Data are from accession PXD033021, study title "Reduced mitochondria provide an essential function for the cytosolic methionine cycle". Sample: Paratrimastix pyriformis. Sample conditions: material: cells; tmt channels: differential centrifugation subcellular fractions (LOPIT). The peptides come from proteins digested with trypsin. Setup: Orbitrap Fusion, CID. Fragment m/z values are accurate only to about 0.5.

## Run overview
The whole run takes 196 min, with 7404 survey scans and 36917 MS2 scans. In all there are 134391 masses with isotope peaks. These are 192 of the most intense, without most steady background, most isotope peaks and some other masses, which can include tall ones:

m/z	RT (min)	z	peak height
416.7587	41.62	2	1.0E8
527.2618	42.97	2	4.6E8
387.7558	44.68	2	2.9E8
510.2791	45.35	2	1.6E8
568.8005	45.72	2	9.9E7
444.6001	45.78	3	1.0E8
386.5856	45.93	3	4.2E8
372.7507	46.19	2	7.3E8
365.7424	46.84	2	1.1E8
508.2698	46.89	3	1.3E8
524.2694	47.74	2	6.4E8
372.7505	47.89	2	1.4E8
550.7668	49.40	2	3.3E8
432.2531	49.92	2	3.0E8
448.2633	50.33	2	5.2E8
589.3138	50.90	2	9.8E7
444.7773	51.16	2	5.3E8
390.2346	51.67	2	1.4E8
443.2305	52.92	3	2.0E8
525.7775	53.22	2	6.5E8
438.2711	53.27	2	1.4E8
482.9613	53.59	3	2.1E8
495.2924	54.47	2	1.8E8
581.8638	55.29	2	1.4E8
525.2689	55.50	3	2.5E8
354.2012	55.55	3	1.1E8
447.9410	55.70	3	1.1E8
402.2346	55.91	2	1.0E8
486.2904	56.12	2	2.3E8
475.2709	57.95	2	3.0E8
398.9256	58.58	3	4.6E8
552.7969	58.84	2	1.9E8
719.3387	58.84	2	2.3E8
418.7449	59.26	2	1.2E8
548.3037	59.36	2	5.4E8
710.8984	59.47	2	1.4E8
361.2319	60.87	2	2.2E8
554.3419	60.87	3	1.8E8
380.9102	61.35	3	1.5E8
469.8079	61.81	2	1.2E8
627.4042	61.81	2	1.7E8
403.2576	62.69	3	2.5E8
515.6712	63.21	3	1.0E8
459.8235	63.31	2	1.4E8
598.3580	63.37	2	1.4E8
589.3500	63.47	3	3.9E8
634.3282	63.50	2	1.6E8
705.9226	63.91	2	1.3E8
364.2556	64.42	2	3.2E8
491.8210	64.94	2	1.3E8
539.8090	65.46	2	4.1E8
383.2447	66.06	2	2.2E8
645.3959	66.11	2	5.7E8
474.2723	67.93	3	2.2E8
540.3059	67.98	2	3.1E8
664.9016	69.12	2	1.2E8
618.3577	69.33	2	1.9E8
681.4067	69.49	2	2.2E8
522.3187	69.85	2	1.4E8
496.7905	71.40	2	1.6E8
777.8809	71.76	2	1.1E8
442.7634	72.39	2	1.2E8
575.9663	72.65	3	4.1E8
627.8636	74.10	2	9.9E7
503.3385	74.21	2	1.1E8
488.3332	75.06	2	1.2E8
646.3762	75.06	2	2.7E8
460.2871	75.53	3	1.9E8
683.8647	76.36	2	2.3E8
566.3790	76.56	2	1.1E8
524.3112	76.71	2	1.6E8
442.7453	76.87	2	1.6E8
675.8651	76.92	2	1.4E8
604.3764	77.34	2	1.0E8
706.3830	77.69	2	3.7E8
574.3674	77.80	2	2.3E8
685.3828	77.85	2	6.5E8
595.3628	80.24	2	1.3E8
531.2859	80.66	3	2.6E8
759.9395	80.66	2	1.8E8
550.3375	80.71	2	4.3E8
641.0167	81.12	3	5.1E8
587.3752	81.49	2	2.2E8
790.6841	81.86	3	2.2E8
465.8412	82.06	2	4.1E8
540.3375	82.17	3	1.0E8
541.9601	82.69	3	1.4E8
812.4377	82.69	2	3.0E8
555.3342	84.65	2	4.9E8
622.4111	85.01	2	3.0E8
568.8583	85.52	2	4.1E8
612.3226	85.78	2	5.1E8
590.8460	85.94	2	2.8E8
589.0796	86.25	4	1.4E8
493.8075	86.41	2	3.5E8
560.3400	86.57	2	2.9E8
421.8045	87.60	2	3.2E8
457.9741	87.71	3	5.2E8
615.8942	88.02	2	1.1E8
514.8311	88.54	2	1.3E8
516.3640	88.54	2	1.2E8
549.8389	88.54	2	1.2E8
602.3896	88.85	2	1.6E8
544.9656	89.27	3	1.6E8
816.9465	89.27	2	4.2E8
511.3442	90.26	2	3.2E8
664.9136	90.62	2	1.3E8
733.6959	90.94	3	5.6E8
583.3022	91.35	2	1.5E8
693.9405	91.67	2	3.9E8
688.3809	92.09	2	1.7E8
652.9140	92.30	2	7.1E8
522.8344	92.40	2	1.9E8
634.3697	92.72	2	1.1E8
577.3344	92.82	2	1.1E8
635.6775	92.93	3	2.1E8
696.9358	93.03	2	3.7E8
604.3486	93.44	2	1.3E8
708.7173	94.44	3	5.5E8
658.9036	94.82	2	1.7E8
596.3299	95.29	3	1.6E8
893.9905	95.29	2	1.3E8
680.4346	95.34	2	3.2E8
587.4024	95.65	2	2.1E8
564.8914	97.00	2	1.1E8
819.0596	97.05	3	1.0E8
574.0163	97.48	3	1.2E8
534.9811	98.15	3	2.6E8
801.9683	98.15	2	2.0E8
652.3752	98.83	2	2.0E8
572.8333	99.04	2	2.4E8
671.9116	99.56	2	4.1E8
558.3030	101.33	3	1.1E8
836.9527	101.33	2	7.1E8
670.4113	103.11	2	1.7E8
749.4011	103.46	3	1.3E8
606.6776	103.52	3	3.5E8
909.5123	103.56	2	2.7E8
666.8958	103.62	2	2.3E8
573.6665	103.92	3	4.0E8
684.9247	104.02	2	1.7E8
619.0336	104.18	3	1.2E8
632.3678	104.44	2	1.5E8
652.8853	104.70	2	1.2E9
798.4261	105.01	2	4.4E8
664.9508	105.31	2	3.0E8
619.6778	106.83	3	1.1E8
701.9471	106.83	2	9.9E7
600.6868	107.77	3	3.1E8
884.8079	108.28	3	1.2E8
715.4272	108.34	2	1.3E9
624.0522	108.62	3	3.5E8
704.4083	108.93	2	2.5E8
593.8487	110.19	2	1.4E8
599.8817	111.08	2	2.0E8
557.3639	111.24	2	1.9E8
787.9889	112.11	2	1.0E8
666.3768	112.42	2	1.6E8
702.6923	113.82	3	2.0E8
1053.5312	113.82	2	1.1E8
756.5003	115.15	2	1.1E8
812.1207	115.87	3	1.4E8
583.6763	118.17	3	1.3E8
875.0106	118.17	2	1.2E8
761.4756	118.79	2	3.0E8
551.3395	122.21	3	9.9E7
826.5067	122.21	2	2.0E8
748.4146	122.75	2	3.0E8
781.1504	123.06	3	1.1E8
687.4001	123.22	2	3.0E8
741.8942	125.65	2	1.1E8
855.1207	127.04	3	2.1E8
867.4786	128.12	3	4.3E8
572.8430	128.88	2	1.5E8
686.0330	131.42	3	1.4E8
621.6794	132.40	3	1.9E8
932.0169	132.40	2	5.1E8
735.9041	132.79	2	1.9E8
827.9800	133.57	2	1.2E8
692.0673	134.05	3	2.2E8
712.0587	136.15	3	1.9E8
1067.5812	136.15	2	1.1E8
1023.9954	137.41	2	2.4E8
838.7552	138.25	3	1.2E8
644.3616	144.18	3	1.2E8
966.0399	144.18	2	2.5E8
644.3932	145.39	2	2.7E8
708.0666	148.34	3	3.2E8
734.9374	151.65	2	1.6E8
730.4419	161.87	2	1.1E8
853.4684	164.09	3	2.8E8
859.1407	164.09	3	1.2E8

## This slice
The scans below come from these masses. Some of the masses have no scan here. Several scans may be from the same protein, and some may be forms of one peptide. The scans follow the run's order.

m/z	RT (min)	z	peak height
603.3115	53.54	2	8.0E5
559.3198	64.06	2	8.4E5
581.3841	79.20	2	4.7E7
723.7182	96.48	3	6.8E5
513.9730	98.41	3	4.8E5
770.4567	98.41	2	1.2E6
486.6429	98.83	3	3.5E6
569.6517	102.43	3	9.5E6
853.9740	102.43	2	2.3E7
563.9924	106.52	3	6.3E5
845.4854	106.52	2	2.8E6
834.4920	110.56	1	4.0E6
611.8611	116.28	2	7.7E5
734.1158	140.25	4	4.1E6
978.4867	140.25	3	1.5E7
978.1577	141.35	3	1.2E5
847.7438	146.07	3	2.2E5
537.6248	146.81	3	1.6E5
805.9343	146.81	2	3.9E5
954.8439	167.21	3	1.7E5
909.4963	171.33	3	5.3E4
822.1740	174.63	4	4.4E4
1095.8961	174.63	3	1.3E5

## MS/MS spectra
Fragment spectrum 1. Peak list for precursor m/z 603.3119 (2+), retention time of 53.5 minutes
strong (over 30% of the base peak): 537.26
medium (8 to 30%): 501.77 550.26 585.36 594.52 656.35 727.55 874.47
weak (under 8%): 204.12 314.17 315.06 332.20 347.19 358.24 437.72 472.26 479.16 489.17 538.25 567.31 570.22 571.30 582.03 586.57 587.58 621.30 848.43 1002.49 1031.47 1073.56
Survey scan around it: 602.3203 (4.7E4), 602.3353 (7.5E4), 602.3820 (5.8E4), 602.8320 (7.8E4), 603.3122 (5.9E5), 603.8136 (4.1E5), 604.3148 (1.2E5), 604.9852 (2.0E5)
Call: [+229.1629]-QGGLAAM[+15.9949]QAN
Estimated confidence: 99%
Explained peaks: 204.12 is y2, 332.20 is y3, 479.16 is y4, 550.26 is y5, 621.30 is y6, 848.43 is y9, 358.24 is b1, 472.26 is b3, 585.36 is b4, 656.35 is b5, 727.55 is b6, 874.47 is b7, 1002.49 is b8, 1073.56 is b9, 314.17 is y3-18, 567.31 is b4-18, 594.52 is p-18(2+)

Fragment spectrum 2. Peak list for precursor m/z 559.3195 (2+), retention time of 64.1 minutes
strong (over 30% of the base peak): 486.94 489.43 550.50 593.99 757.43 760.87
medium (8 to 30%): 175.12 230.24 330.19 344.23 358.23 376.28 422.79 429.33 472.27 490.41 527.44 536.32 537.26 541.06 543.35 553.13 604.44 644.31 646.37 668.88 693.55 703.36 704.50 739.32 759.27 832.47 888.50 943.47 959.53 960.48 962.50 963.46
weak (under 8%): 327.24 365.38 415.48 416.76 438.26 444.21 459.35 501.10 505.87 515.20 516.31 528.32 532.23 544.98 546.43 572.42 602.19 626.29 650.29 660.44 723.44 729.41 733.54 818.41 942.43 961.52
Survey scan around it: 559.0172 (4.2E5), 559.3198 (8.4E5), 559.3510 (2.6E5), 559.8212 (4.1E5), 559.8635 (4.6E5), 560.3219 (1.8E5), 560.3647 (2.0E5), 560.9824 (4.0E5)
Call: [+229.1629]-QNATLWR
Estimated confidence: 85%
Explained peaks: 175.12 is y1, 646.37 is y5, 358.23 is b1, 472.27 is b2, 543.35 is b3, 644.31 is b4, 757.43 is b5, 943.47 is b6, 344.23 is y2-17, 626.29 is b4-18, 330.19 is a1, 444.21 is a2, 729.41 is a5, 550.50 is p-18(2+)

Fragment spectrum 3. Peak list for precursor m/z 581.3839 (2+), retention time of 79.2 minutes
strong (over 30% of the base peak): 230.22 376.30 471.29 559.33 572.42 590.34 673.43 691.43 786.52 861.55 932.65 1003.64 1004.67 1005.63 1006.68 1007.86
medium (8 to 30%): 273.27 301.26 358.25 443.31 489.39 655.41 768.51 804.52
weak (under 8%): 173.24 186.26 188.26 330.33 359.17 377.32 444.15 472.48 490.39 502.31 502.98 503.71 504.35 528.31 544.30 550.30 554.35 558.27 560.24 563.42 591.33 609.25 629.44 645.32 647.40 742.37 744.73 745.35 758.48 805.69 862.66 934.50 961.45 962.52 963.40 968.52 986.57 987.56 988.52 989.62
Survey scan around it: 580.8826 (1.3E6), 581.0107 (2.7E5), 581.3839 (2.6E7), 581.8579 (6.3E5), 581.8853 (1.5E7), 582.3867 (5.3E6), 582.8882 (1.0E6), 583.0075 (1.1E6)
Call: [+229.1629]-AGLTTLK[+229.1629]
Estimated confidence: 99%
Explained peaks: 376.30 is y1, 489.39 is y2, 590.34 is y3, 691.43 is y4, 804.52 is y5, 861.55 is y6, 301.26 is b1, 358.25 is b2, 471.29 is b3, 673.43 is b5, 786.52 is b6, 554.35 is b4-18, 655.41 is b5-18, 768.51 is b6-18, 273.27 is a1, 330.33 is a2, 443.31 is a3, 758.48 is a6, 359.17 is b2 isotope, 377.32 is y1 isotope, 472.48 is b3 isotope, 490.39 is y2 isotope, 591.33 is y3 isotope, 805.69 is y5 isotope, 862.66 is y6 isotope

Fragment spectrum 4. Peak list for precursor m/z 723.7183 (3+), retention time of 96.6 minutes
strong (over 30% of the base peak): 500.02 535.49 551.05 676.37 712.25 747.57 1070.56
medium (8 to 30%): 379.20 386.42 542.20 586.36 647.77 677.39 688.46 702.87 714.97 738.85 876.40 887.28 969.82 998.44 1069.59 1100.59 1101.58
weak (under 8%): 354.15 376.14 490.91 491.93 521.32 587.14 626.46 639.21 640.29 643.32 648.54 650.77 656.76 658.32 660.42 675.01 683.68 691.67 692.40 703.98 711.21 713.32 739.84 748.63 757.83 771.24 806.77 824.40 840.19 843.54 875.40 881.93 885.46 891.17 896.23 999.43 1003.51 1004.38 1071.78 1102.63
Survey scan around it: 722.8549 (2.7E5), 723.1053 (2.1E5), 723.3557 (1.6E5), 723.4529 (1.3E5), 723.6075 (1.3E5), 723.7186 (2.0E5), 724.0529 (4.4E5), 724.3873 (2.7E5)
Call: [+229.1629]-HFEQLNAPQQAPSIFGR
Estimated confidence: 99%
Explained peaks: 379.20 is y3, 676.37 is y6, 875.40 is y8, 1003.51 is y9, 1100.59 is y10, 551.05 is y10(2+), 586.36 is y11(2+), 386.42 is b4(2+), 998.44 is b6, 500.02 is b6(2+), 1069.59 is b7, 535.49 is b7(2+), 647.77 is b9(2+), 712.25 is b10(2+), 747.57 is b11(2+), 969.82 is b15(2+), 702.87 is b10-18(2+), 738.85 is b11-17(2+) or b11-18(2+), 677.39 is y6 isotope, 999.43 is b6 isotope, 1004.38 is y9 isotope

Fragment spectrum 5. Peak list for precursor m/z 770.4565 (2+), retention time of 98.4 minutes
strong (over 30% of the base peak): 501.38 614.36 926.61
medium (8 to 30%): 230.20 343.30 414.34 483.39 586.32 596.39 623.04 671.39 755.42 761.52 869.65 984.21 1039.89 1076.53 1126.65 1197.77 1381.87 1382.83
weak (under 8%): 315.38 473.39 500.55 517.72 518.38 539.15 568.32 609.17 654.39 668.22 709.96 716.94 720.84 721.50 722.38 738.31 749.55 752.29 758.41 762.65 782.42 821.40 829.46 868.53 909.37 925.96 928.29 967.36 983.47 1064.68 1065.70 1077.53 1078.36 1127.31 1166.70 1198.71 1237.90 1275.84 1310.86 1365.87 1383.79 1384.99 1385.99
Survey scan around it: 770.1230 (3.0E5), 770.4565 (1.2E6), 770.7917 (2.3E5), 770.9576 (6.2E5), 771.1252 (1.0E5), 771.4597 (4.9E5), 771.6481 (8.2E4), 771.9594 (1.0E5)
Call: [+229.1629]-LASLPASPSLAQR
Estimated confidence: 99%
Explained peaks: 671.39 is y6, 758.41 is y7, 829.46 is y8, 926.61 is y9, 1126.65 is y11, 1197.77 is y12, 343.30 is b1, 414.34 is b2, 501.38 is b3, 614.36 is b4, 782.42 is b6, 869.65 is b7, 1166.70 is b10, 1237.90 is b11, 1365.87 is b12, 654.39 is y6-17, 483.39 is b3-18, 596.39 is b4-18, 315.38 is a1, 473.39 is a3, 586.32 is a4, 761.52 is p-18(2+), 1198.71 is y12 isotope

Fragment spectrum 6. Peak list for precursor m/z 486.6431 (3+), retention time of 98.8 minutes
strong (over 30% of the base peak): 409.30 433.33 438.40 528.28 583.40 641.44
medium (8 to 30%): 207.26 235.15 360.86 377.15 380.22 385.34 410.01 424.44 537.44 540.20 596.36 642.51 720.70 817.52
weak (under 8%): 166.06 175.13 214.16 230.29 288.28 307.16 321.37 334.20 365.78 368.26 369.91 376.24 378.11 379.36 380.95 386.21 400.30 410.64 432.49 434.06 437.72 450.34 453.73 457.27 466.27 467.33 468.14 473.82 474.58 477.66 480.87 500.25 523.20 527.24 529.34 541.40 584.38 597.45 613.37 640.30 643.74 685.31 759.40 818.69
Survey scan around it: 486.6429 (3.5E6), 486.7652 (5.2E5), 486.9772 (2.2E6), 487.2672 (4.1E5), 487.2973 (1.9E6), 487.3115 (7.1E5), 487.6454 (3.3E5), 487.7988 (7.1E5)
Call: [+229.1629]-LNAIPHVVPLR
Estimated confidence: 99%
Explained peaks: 175.13 is y1, 288.28 is y2, 385.34 is y3, 583.40 is y5, 817.52 is y7, 409.30 is y7(2+), 457.27 is b2, 528.28 is b3, 641.44 is b4, 369.91 is b5(2+), 438.40 is b6(2+), 537.44 is b8(2+), 467.33 is y4-17, 360.86 is y6(2+) or b5-18(2+), 386.21 is y3 isotope, 468.14 is y4-17 isotope, 529.34 is b3 isotope, 584.38 is y5 isotope, 818.69 is y7 isotope

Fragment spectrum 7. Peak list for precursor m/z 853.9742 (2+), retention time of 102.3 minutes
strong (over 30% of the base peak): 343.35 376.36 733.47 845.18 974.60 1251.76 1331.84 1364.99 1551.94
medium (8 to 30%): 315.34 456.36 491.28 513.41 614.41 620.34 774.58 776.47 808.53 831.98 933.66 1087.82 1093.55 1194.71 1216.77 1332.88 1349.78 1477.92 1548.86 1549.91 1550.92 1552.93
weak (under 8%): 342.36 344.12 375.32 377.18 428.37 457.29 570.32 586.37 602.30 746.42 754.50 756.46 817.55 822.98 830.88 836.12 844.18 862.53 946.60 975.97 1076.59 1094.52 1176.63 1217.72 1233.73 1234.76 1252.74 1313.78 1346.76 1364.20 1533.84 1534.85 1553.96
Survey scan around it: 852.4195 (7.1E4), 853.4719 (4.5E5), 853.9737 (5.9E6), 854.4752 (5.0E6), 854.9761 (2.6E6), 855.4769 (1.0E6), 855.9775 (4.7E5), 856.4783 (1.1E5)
Call: [+229.1629]-ILGTC[+57.0215]AELEDK[+229.1629]
Estimated confidence: 99%
Explained peaks: 376.36 is y1, 491.28 is y2, 620.34 is y3, 733.47 is y4, 862.53 is y5, 933.66 is y6, 1093.55 is y7, 1194.71 is y8, 1251.76 is y9, 1364.99 is y10, 343.35 is b1, 456.36 is b2, 513.41 is b3, 614.41 is b4, 774.58 is b5, 974.60 is b7, 1087.82 is b8, 1216.77 is b9, 1331.84 is b10, 602.30 is y3-18, 1076.59 is y7-17, 1176.63 is y8-18, 1233.73 is y9-18, 1346.76 is y10-18, 756.46 is b5-18, 1313.78 is b10-18, 315.34 is a1, 428.37 is a2, 586.37 is a4, 817.55 is a6, 946.60 is a7, 845.18 is p-18(2+), 377.18 is y1 isotope, 457.29 is b2 isotope, 1094.52 is y7 isotope, 1217.72 is b9 isotope, 1252.74 is y9 isotope, 1332.88 is b10 isotope

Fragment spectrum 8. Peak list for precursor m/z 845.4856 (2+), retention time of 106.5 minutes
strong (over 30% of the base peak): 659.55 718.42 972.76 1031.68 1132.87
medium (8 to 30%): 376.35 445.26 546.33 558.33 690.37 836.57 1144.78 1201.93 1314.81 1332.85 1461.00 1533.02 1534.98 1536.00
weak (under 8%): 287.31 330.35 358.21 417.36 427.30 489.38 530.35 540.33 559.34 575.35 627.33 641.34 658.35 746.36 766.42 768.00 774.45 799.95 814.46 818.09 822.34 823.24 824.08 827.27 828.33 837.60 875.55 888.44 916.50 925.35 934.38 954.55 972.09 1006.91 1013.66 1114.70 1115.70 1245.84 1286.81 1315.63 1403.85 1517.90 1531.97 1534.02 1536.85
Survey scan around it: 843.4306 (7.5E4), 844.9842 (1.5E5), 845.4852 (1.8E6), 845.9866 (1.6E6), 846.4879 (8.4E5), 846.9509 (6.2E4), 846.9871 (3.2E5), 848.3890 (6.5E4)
Call: [+229.1629]-GASLC[+57.0215]PTDLGLK[+229.1629]
Estimated confidence: 99%
Explained peaks: 376.35 is y1, 489.38 is y2, 546.33 is y3, 659.55 is y4, 774.45 is y5, 875.55 is y6, 972.76 is y7, 1132.87 is y8, 1245.84 is y9, 1332.85 is y10, 1403.85 is y11, 287.31 is b1, 358.21 is b2, 445.26 is b3, 558.33 is b4, 718.42 is b5, 916.50 is b7, 1031.68 is b8, 1144.78 is b9, 1201.93 is b10, 1314.81 is b11, 954.55 is y7-18, 1114.70 is y8-18, 1115.70 is y8-17, 427.30 is b3-18, 540.33 is b4-18, 1013.66 is b8-18, 330.35 is a2, 417.36 is a3, 530.35 is a4, 690.37 is a5, 1286.81 is a11, 836.57 is p-18(2+), 559.34 is b4 isotope, 1315.63 is b11 isotope

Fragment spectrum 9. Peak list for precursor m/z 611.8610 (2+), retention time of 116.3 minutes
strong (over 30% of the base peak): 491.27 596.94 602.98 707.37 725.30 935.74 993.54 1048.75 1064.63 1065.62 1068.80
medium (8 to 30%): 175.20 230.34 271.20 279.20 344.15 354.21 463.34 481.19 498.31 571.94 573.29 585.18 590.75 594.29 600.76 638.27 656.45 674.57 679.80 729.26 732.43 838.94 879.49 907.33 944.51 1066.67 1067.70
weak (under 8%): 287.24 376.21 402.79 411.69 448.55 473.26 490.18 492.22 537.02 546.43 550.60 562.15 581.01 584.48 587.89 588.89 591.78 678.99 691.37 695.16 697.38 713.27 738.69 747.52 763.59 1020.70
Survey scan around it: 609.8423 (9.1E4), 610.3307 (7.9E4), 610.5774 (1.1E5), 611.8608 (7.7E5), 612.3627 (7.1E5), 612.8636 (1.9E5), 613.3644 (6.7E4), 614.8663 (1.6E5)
Call: [+229.1629]-GGFFSPILR
Estimated confidence: 99%
Explained peaks: 175.20 is y1, 498.31 is y4, 732.43 is y6, 879.49 is y7, 287.24 is b1, 344.15 is b2, 491.27 is b3, 638.27 is b4, 725.30 is b5, 1048.75 is b8, 271.20 is y2-17, 473.26 is b3-18, 707.37 is b5-18, 463.34 is a3, 697.38 is a5, 602.98 is p-18(2+), 492.22 is b3 isotope

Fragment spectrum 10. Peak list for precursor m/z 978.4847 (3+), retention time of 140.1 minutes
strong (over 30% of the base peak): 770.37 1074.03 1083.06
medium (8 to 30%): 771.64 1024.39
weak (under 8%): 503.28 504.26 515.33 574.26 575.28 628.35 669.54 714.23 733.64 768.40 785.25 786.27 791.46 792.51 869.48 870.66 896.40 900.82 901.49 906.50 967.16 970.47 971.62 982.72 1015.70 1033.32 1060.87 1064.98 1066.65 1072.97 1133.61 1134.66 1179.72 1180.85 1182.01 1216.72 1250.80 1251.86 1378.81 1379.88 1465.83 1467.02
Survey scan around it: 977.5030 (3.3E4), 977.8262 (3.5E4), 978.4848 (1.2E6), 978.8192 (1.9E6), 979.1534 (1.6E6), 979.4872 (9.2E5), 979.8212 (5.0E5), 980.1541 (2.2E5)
Call: [+229.1629]-ATLLYDC[+57.0215]IAQSN[+0.9840]GYYTVPVAPAC[+57.0215]R
Estimated confidence: 85%
Explained peaks: 503.28 is y4, 574.26 is y5, 770.37 is y7, 869.48 is y8, 970.47 is y9, 1133.61 is y10, 515.33 is b3, 628.35 is b4, 791.46 is b5, 1179.72 is b8, 1250.80 is b9, 1378.81 is b10, 1180.85 is b19(2+), 1024.39 is b16-18(2+) or b16-17(2+), 504.26 is y4 isotope, 575.28 is y5 isotope, 792.51 is b5 isotope, 870.66 is y8 isotope, 971.62 is y9 isotope, 1134.66 is y10 isotope, 1251.86 is b9 isotope, 1379.88 is b10 isotope

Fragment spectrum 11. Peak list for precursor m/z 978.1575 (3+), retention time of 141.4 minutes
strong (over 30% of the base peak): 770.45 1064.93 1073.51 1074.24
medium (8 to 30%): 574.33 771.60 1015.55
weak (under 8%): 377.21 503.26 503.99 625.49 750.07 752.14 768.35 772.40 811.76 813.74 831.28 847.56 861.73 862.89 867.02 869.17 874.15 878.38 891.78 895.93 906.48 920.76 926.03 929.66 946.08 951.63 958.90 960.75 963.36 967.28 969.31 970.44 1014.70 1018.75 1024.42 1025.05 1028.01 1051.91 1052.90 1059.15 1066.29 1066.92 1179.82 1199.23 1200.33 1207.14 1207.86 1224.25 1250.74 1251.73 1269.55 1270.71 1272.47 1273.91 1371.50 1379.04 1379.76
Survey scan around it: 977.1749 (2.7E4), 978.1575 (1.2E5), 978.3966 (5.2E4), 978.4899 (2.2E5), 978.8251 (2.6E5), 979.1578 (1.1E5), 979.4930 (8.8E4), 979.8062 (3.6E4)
Against scan 10, this peptide measures about 0.98 Da lighter. The peaks in common include that scan's b8, b9, y4, y5 and y7.
Call: [+229.1629]-ATLLYDC[+57.0215]IAQSNGYYTVPVAPAC[+57.0215]R
Estimated confidence: 90%
Explained peaks: 503.26 is y4, 574.33 is y5, 770.45 is y7, 906.48 is b6, 1179.82 is b8, 1250.74 is b9, 1379.76 is b23(2+), 1073.51 is b17-18(2+), 771.60 is y7 isotope

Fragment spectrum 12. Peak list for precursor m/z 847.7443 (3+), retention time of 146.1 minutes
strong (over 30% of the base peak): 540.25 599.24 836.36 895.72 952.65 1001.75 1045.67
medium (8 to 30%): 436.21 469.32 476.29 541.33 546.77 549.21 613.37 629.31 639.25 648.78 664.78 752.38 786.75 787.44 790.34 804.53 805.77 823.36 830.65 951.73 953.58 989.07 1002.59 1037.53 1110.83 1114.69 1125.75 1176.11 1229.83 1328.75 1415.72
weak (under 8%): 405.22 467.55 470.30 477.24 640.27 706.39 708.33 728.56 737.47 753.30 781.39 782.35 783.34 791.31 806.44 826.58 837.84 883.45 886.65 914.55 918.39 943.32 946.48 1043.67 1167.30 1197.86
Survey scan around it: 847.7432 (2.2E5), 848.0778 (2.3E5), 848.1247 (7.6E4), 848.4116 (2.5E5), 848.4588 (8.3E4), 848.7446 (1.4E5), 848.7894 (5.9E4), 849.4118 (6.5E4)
Call: [+229.1629]-ASFYNAC[+57.0215]TMESVQALVAFM[+15.9949]R
Estimated confidence: 90%
Explained peaks: 469.32 is y3, 540.25 is y4, 639.25 is y5, 752.38 is y6, 823.36 is y7, 951.73 is y8, 476.29 is y8(2+), 883.45 is b6, 1043.67 is b7, 895.72 is b14(2+), 1001.75 is b16(2+), 1110.83 is b18(2+), 806.44 is y7-17, 737.47 is b11-18(2+), 886.65 is b14-18(2+), 470.30 is y3 isotope, 541.33 is y4 isotope, 640.27 is y5 isotope, 753.30 is y6 isotope

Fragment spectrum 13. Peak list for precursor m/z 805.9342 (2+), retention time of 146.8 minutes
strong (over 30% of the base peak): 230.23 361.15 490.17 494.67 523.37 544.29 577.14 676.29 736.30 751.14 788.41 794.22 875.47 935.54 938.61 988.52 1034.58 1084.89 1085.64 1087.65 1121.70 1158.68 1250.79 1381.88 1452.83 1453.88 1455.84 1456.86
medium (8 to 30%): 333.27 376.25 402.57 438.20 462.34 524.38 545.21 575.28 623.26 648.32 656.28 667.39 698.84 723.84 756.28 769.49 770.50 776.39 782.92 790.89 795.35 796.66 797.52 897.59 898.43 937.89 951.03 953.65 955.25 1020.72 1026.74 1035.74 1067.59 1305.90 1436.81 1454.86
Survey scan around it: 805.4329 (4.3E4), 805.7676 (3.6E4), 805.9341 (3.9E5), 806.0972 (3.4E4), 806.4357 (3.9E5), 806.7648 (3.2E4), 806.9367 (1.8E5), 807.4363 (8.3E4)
Call: [+229.1629]-MESVQALVAFMR
Estimated confidence: 99%
Explained peaks: 623.26 is y5, 736.30 is y6, 935.54 is y8, 1034.58 is y9, 1121.70 is y10, 1250.79 is y11, 361.15 is b1, 490.17 is b2, 676.29 is b4, 875.47 is b6, 988.52 is b7, 1087.65 is b8, 1158.68 is b9, 1436.81 is b11, 333.27 is a1, 462.34 is a2, 648.32 is a4, 776.39 is a5, 1035.74 is y9 isotope

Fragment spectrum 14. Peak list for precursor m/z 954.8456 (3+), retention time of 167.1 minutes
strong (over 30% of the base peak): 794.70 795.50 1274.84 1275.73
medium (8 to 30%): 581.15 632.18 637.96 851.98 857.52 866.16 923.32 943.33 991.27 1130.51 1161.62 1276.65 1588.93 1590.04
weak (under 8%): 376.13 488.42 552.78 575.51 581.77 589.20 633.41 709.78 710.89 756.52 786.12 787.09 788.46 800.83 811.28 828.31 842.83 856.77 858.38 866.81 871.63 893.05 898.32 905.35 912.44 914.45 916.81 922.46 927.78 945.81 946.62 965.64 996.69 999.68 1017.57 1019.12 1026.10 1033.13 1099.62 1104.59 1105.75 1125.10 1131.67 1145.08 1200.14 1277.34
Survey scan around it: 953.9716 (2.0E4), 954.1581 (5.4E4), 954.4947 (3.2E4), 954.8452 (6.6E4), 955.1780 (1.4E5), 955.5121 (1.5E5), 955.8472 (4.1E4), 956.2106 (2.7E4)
Call: [+229.1629]-VEMDTADLGLPPTQSLVSFGSLSLR
Estimated confidence: 90%
Explained peaks: 488.42 is y4, 575.51 is y5, 632.18 is y6, 965.64 is y9, 1588.93 is y15, 794.70 is y15(2+), 589.20 is b3, 991.27 is b7, 1104.59 is b8, 1161.62 is b9, 1274.84 is b10, 637.96 is b10(2+), 893.05 is b15(2+), 1275.73 is b10 isotope, 1590.04 is y15 isotope

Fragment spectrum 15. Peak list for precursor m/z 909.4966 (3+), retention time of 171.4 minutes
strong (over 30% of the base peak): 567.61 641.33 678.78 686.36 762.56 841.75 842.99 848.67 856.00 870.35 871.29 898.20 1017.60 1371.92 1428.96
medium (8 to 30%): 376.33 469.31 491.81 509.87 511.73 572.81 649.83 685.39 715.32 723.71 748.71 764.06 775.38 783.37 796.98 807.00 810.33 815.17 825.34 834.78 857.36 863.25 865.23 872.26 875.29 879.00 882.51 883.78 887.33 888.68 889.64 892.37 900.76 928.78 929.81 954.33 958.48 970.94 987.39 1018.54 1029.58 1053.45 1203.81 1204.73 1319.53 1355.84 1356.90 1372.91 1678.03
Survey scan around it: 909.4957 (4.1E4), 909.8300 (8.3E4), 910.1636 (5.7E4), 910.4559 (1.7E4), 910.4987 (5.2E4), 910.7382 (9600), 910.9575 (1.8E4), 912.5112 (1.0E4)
Call: [+229.1629]-AVVHDADITFGPAWFPALMVLAR
Estimated confidence: 90%
Explained peaks: 870.35 is y8, 1017.60 is y9, 1203.81 is y10, 1371.92 is y12, 686.36 is y12(2+), 1428.96 is y13, 715.32 is y13(2+), 376.33 is b5(2+), 469.31 is b7(2+), 649.83 is b10(2+), 1355.84 is b11, 678.78 is b11(2+), 762.56 is b13(2+), 685.39 is y6-17, 1204.73 is y22-18(2+), 1018.54 is y9 isotope, 1356.90 is b11 isotope, 1372.91 is y12 isotope

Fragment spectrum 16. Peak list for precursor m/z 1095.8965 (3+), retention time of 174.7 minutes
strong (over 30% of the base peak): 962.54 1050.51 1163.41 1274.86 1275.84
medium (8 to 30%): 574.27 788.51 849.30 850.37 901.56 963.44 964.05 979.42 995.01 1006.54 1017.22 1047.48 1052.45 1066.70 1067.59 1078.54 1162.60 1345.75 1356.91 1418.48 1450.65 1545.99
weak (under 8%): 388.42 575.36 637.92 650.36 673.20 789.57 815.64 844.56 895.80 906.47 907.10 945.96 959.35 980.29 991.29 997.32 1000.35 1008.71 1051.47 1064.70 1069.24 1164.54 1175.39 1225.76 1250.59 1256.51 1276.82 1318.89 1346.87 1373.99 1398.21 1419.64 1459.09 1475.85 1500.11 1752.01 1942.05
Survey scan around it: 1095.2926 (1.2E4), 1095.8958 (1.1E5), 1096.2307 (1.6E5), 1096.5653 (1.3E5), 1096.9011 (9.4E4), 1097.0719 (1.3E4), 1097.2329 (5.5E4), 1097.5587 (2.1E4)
Call: [+229.1629]-SDSMAGALPPLGAVDEAEAPLYIDVWVNR
Estimated confidence: 99%
Explained peaks: 388.42 is y3, 574.27 is y4, 788.51 is y6, 901.56 is y7, 1064.70 is y8, 1274.86 is y10, 637.92 is y10(2+), 1345.75 is y11, 1545.99 is y13, 895.80 is y15(2+), 1162.60 is y21(2+), 1318.89 is y25(2+), 650.36 is b4, 849.30 is b7, 962.54 is b8, 906.47 is b17(2+), 1006.54 is b19(2+), 1356.91 is b25(2+), 1047.48 is y8-17, 1942.05 is y17-18, 575.36 is y4 isotope, 789.57 is y6 isotope, 963.44 is b8 isotope, 1275.84 is y10 isotope, 1346.87 is y11 isotope

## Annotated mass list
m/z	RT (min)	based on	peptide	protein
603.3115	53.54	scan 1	[+229.1629]-QGGLAAM[+15.9949]QAN	Phosphoserine aminotransferase (A0ABQ8URU9)
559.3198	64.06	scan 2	[+229.1629]-QNATLWR	FMP27/BLTP2/Hobbit GFWDK motif-containing RBG unit domain-containing protein (A0ABQ8UFG2)
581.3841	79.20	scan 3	[+229.1629]-AGLTTLK[+229.1629]	Phosphoserine aminotransferase (A0ABQ8URU9)
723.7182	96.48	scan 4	[+229.1629]-HFEQLNAPQQAPSIFGR	Cation-chloride cotransporter (A0ABQ8U6Q1)
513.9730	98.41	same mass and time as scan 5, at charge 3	[+229.1629]-LASLPASPSLAQR	FMP27/BLTP2/Hobbit GFWDK motif-containing RBG unit domain-containing protein (A0ABQ8UFG2)
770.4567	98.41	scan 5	[+229.1629]-LASLPASPSLAQR	FMP27/BLTP2/Hobbit GFWDK motif-containing RBG unit domain-containing protein (A0ABQ8UFG2)
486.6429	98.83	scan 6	[+229.1629]-LNAIPHVVPLR	Cation-chloride cotransporter (A0ABQ8U6Q1)
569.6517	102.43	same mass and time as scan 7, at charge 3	[+229.1629]-ILGTC[+57.0215]AELEDK[+229.1629]	Phosphoserine aminotransferase (A0ABQ8URU9)
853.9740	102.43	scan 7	[+229.1629]-ILGTC[+57.0215]AELEDK[+229.1629]	Phosphoserine aminotransferase (A0ABQ8URU9)
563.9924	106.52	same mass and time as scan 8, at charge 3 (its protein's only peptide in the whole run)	[+229.1629]-GASLC[+57.0215]PTDLGLK[+229.1629]	Zinc finger protein (A0ABQ8UA48) (rests on one peptide)
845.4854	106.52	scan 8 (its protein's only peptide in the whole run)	[+229.1629]-GASLC[+57.0215]PTDLGLK[+229.1629]	Zinc finger protein (A0ABQ8UA48) (rests on one peptide)
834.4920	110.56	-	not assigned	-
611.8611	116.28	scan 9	[+229.1629]-GGFFSPILR	FMP27/BLTP2/Hobbit GFWDK motif-containing RBG unit domain-containing protein (A0ABQ8UFG2)
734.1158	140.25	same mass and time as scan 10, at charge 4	[+229.1629]-ATLLYDC[+57.0215]IAQSN[+0.9840]GYYTVPVAPAC[+57.0215]R	Phosphoserine aminotransferase (A0ABQ8URU9)
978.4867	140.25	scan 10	[+229.1629]-ATLLYDC[+57.0215]IAQSN[+0.9840]GYYTVPVAPAC[+57.0215]R	Phosphoserine aminotransferase (A0ABQ8URU9)
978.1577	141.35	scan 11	[+229.1629]-ATLLYDC[+57.0215]IAQSNGYYTVPVAPAC[+57.0215]R	Phosphoserine aminotransferase (A0ABQ8URU9)
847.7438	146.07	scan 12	[+229.1629]-ASFYNAC[+57.0215]TMESVQALVAFM[+15.9949]R	Phosphoserine aminotransferase (A0ABQ8URU9)
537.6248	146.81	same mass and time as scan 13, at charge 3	[+229.1629]-MESVQALVAFMR	Phosphoserine aminotransferase (A0ABQ8URU9)
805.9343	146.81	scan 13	[+229.1629]-MESVQALVAFMR	Phosphoserine aminotransferase (A0ABQ8URU9)
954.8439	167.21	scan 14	[+229.1629]-VEMDTADLGLPPTQSLVSFGSLSLR	FMP27/BLTP2/Hobbit GFWDK motif-containing RBG unit domain-containing protein (A0ABQ8UFG2)
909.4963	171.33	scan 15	[+229.1629]-AVVHDADITFGPAWFPALMVLAR	FMP27/BLTP2/Hobbit GFWDK motif-containing RBG unit domain-containing protein (A0ABQ8UFG2)
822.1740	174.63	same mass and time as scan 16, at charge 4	[+229.1629]-SDSMAGALPPLGAVDEAEAPLYIDVWVNR	Cation-chloride cotransporter (A0ABQ8U6Q1)
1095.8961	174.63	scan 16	[+229.1629]-SDSMAGALPPLGAVDEAEAPLYIDVWVNR	Cation-chloride cotransporter (A0ABQ8U6Q1)

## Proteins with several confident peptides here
- Scans 1, 3, 7, 10, 11, 12 and 13: 6 peptides of Phosphoserine aminotransferase (PAPYR_1542, A0ABQ8URU9). These scans cover residues 265-274, 279-302, 311-321, 329-335 and 345-364 of its 387 residues.
- Scans 2, 5, 9, 14 and 15: 5 peptides of FMP27/BLTP2/Hobbit GFWDK motif-containing RBG unit domain-containing protein (PAPYR_8080, A0ABQ8UFG2). These scans cover residues 769-793, 1326-1332, 1489-1511, 2196-2208 and 2526-2534 of its 3134 residues.
- Scans 4, 6 and 16: 3 peptides of Cation-chloride cotransporter (PAPYR_11835, A0ABQ8U6Q1). These scans cover residues 902-918, 933-961 and 1040-1050 of its 1168 residues.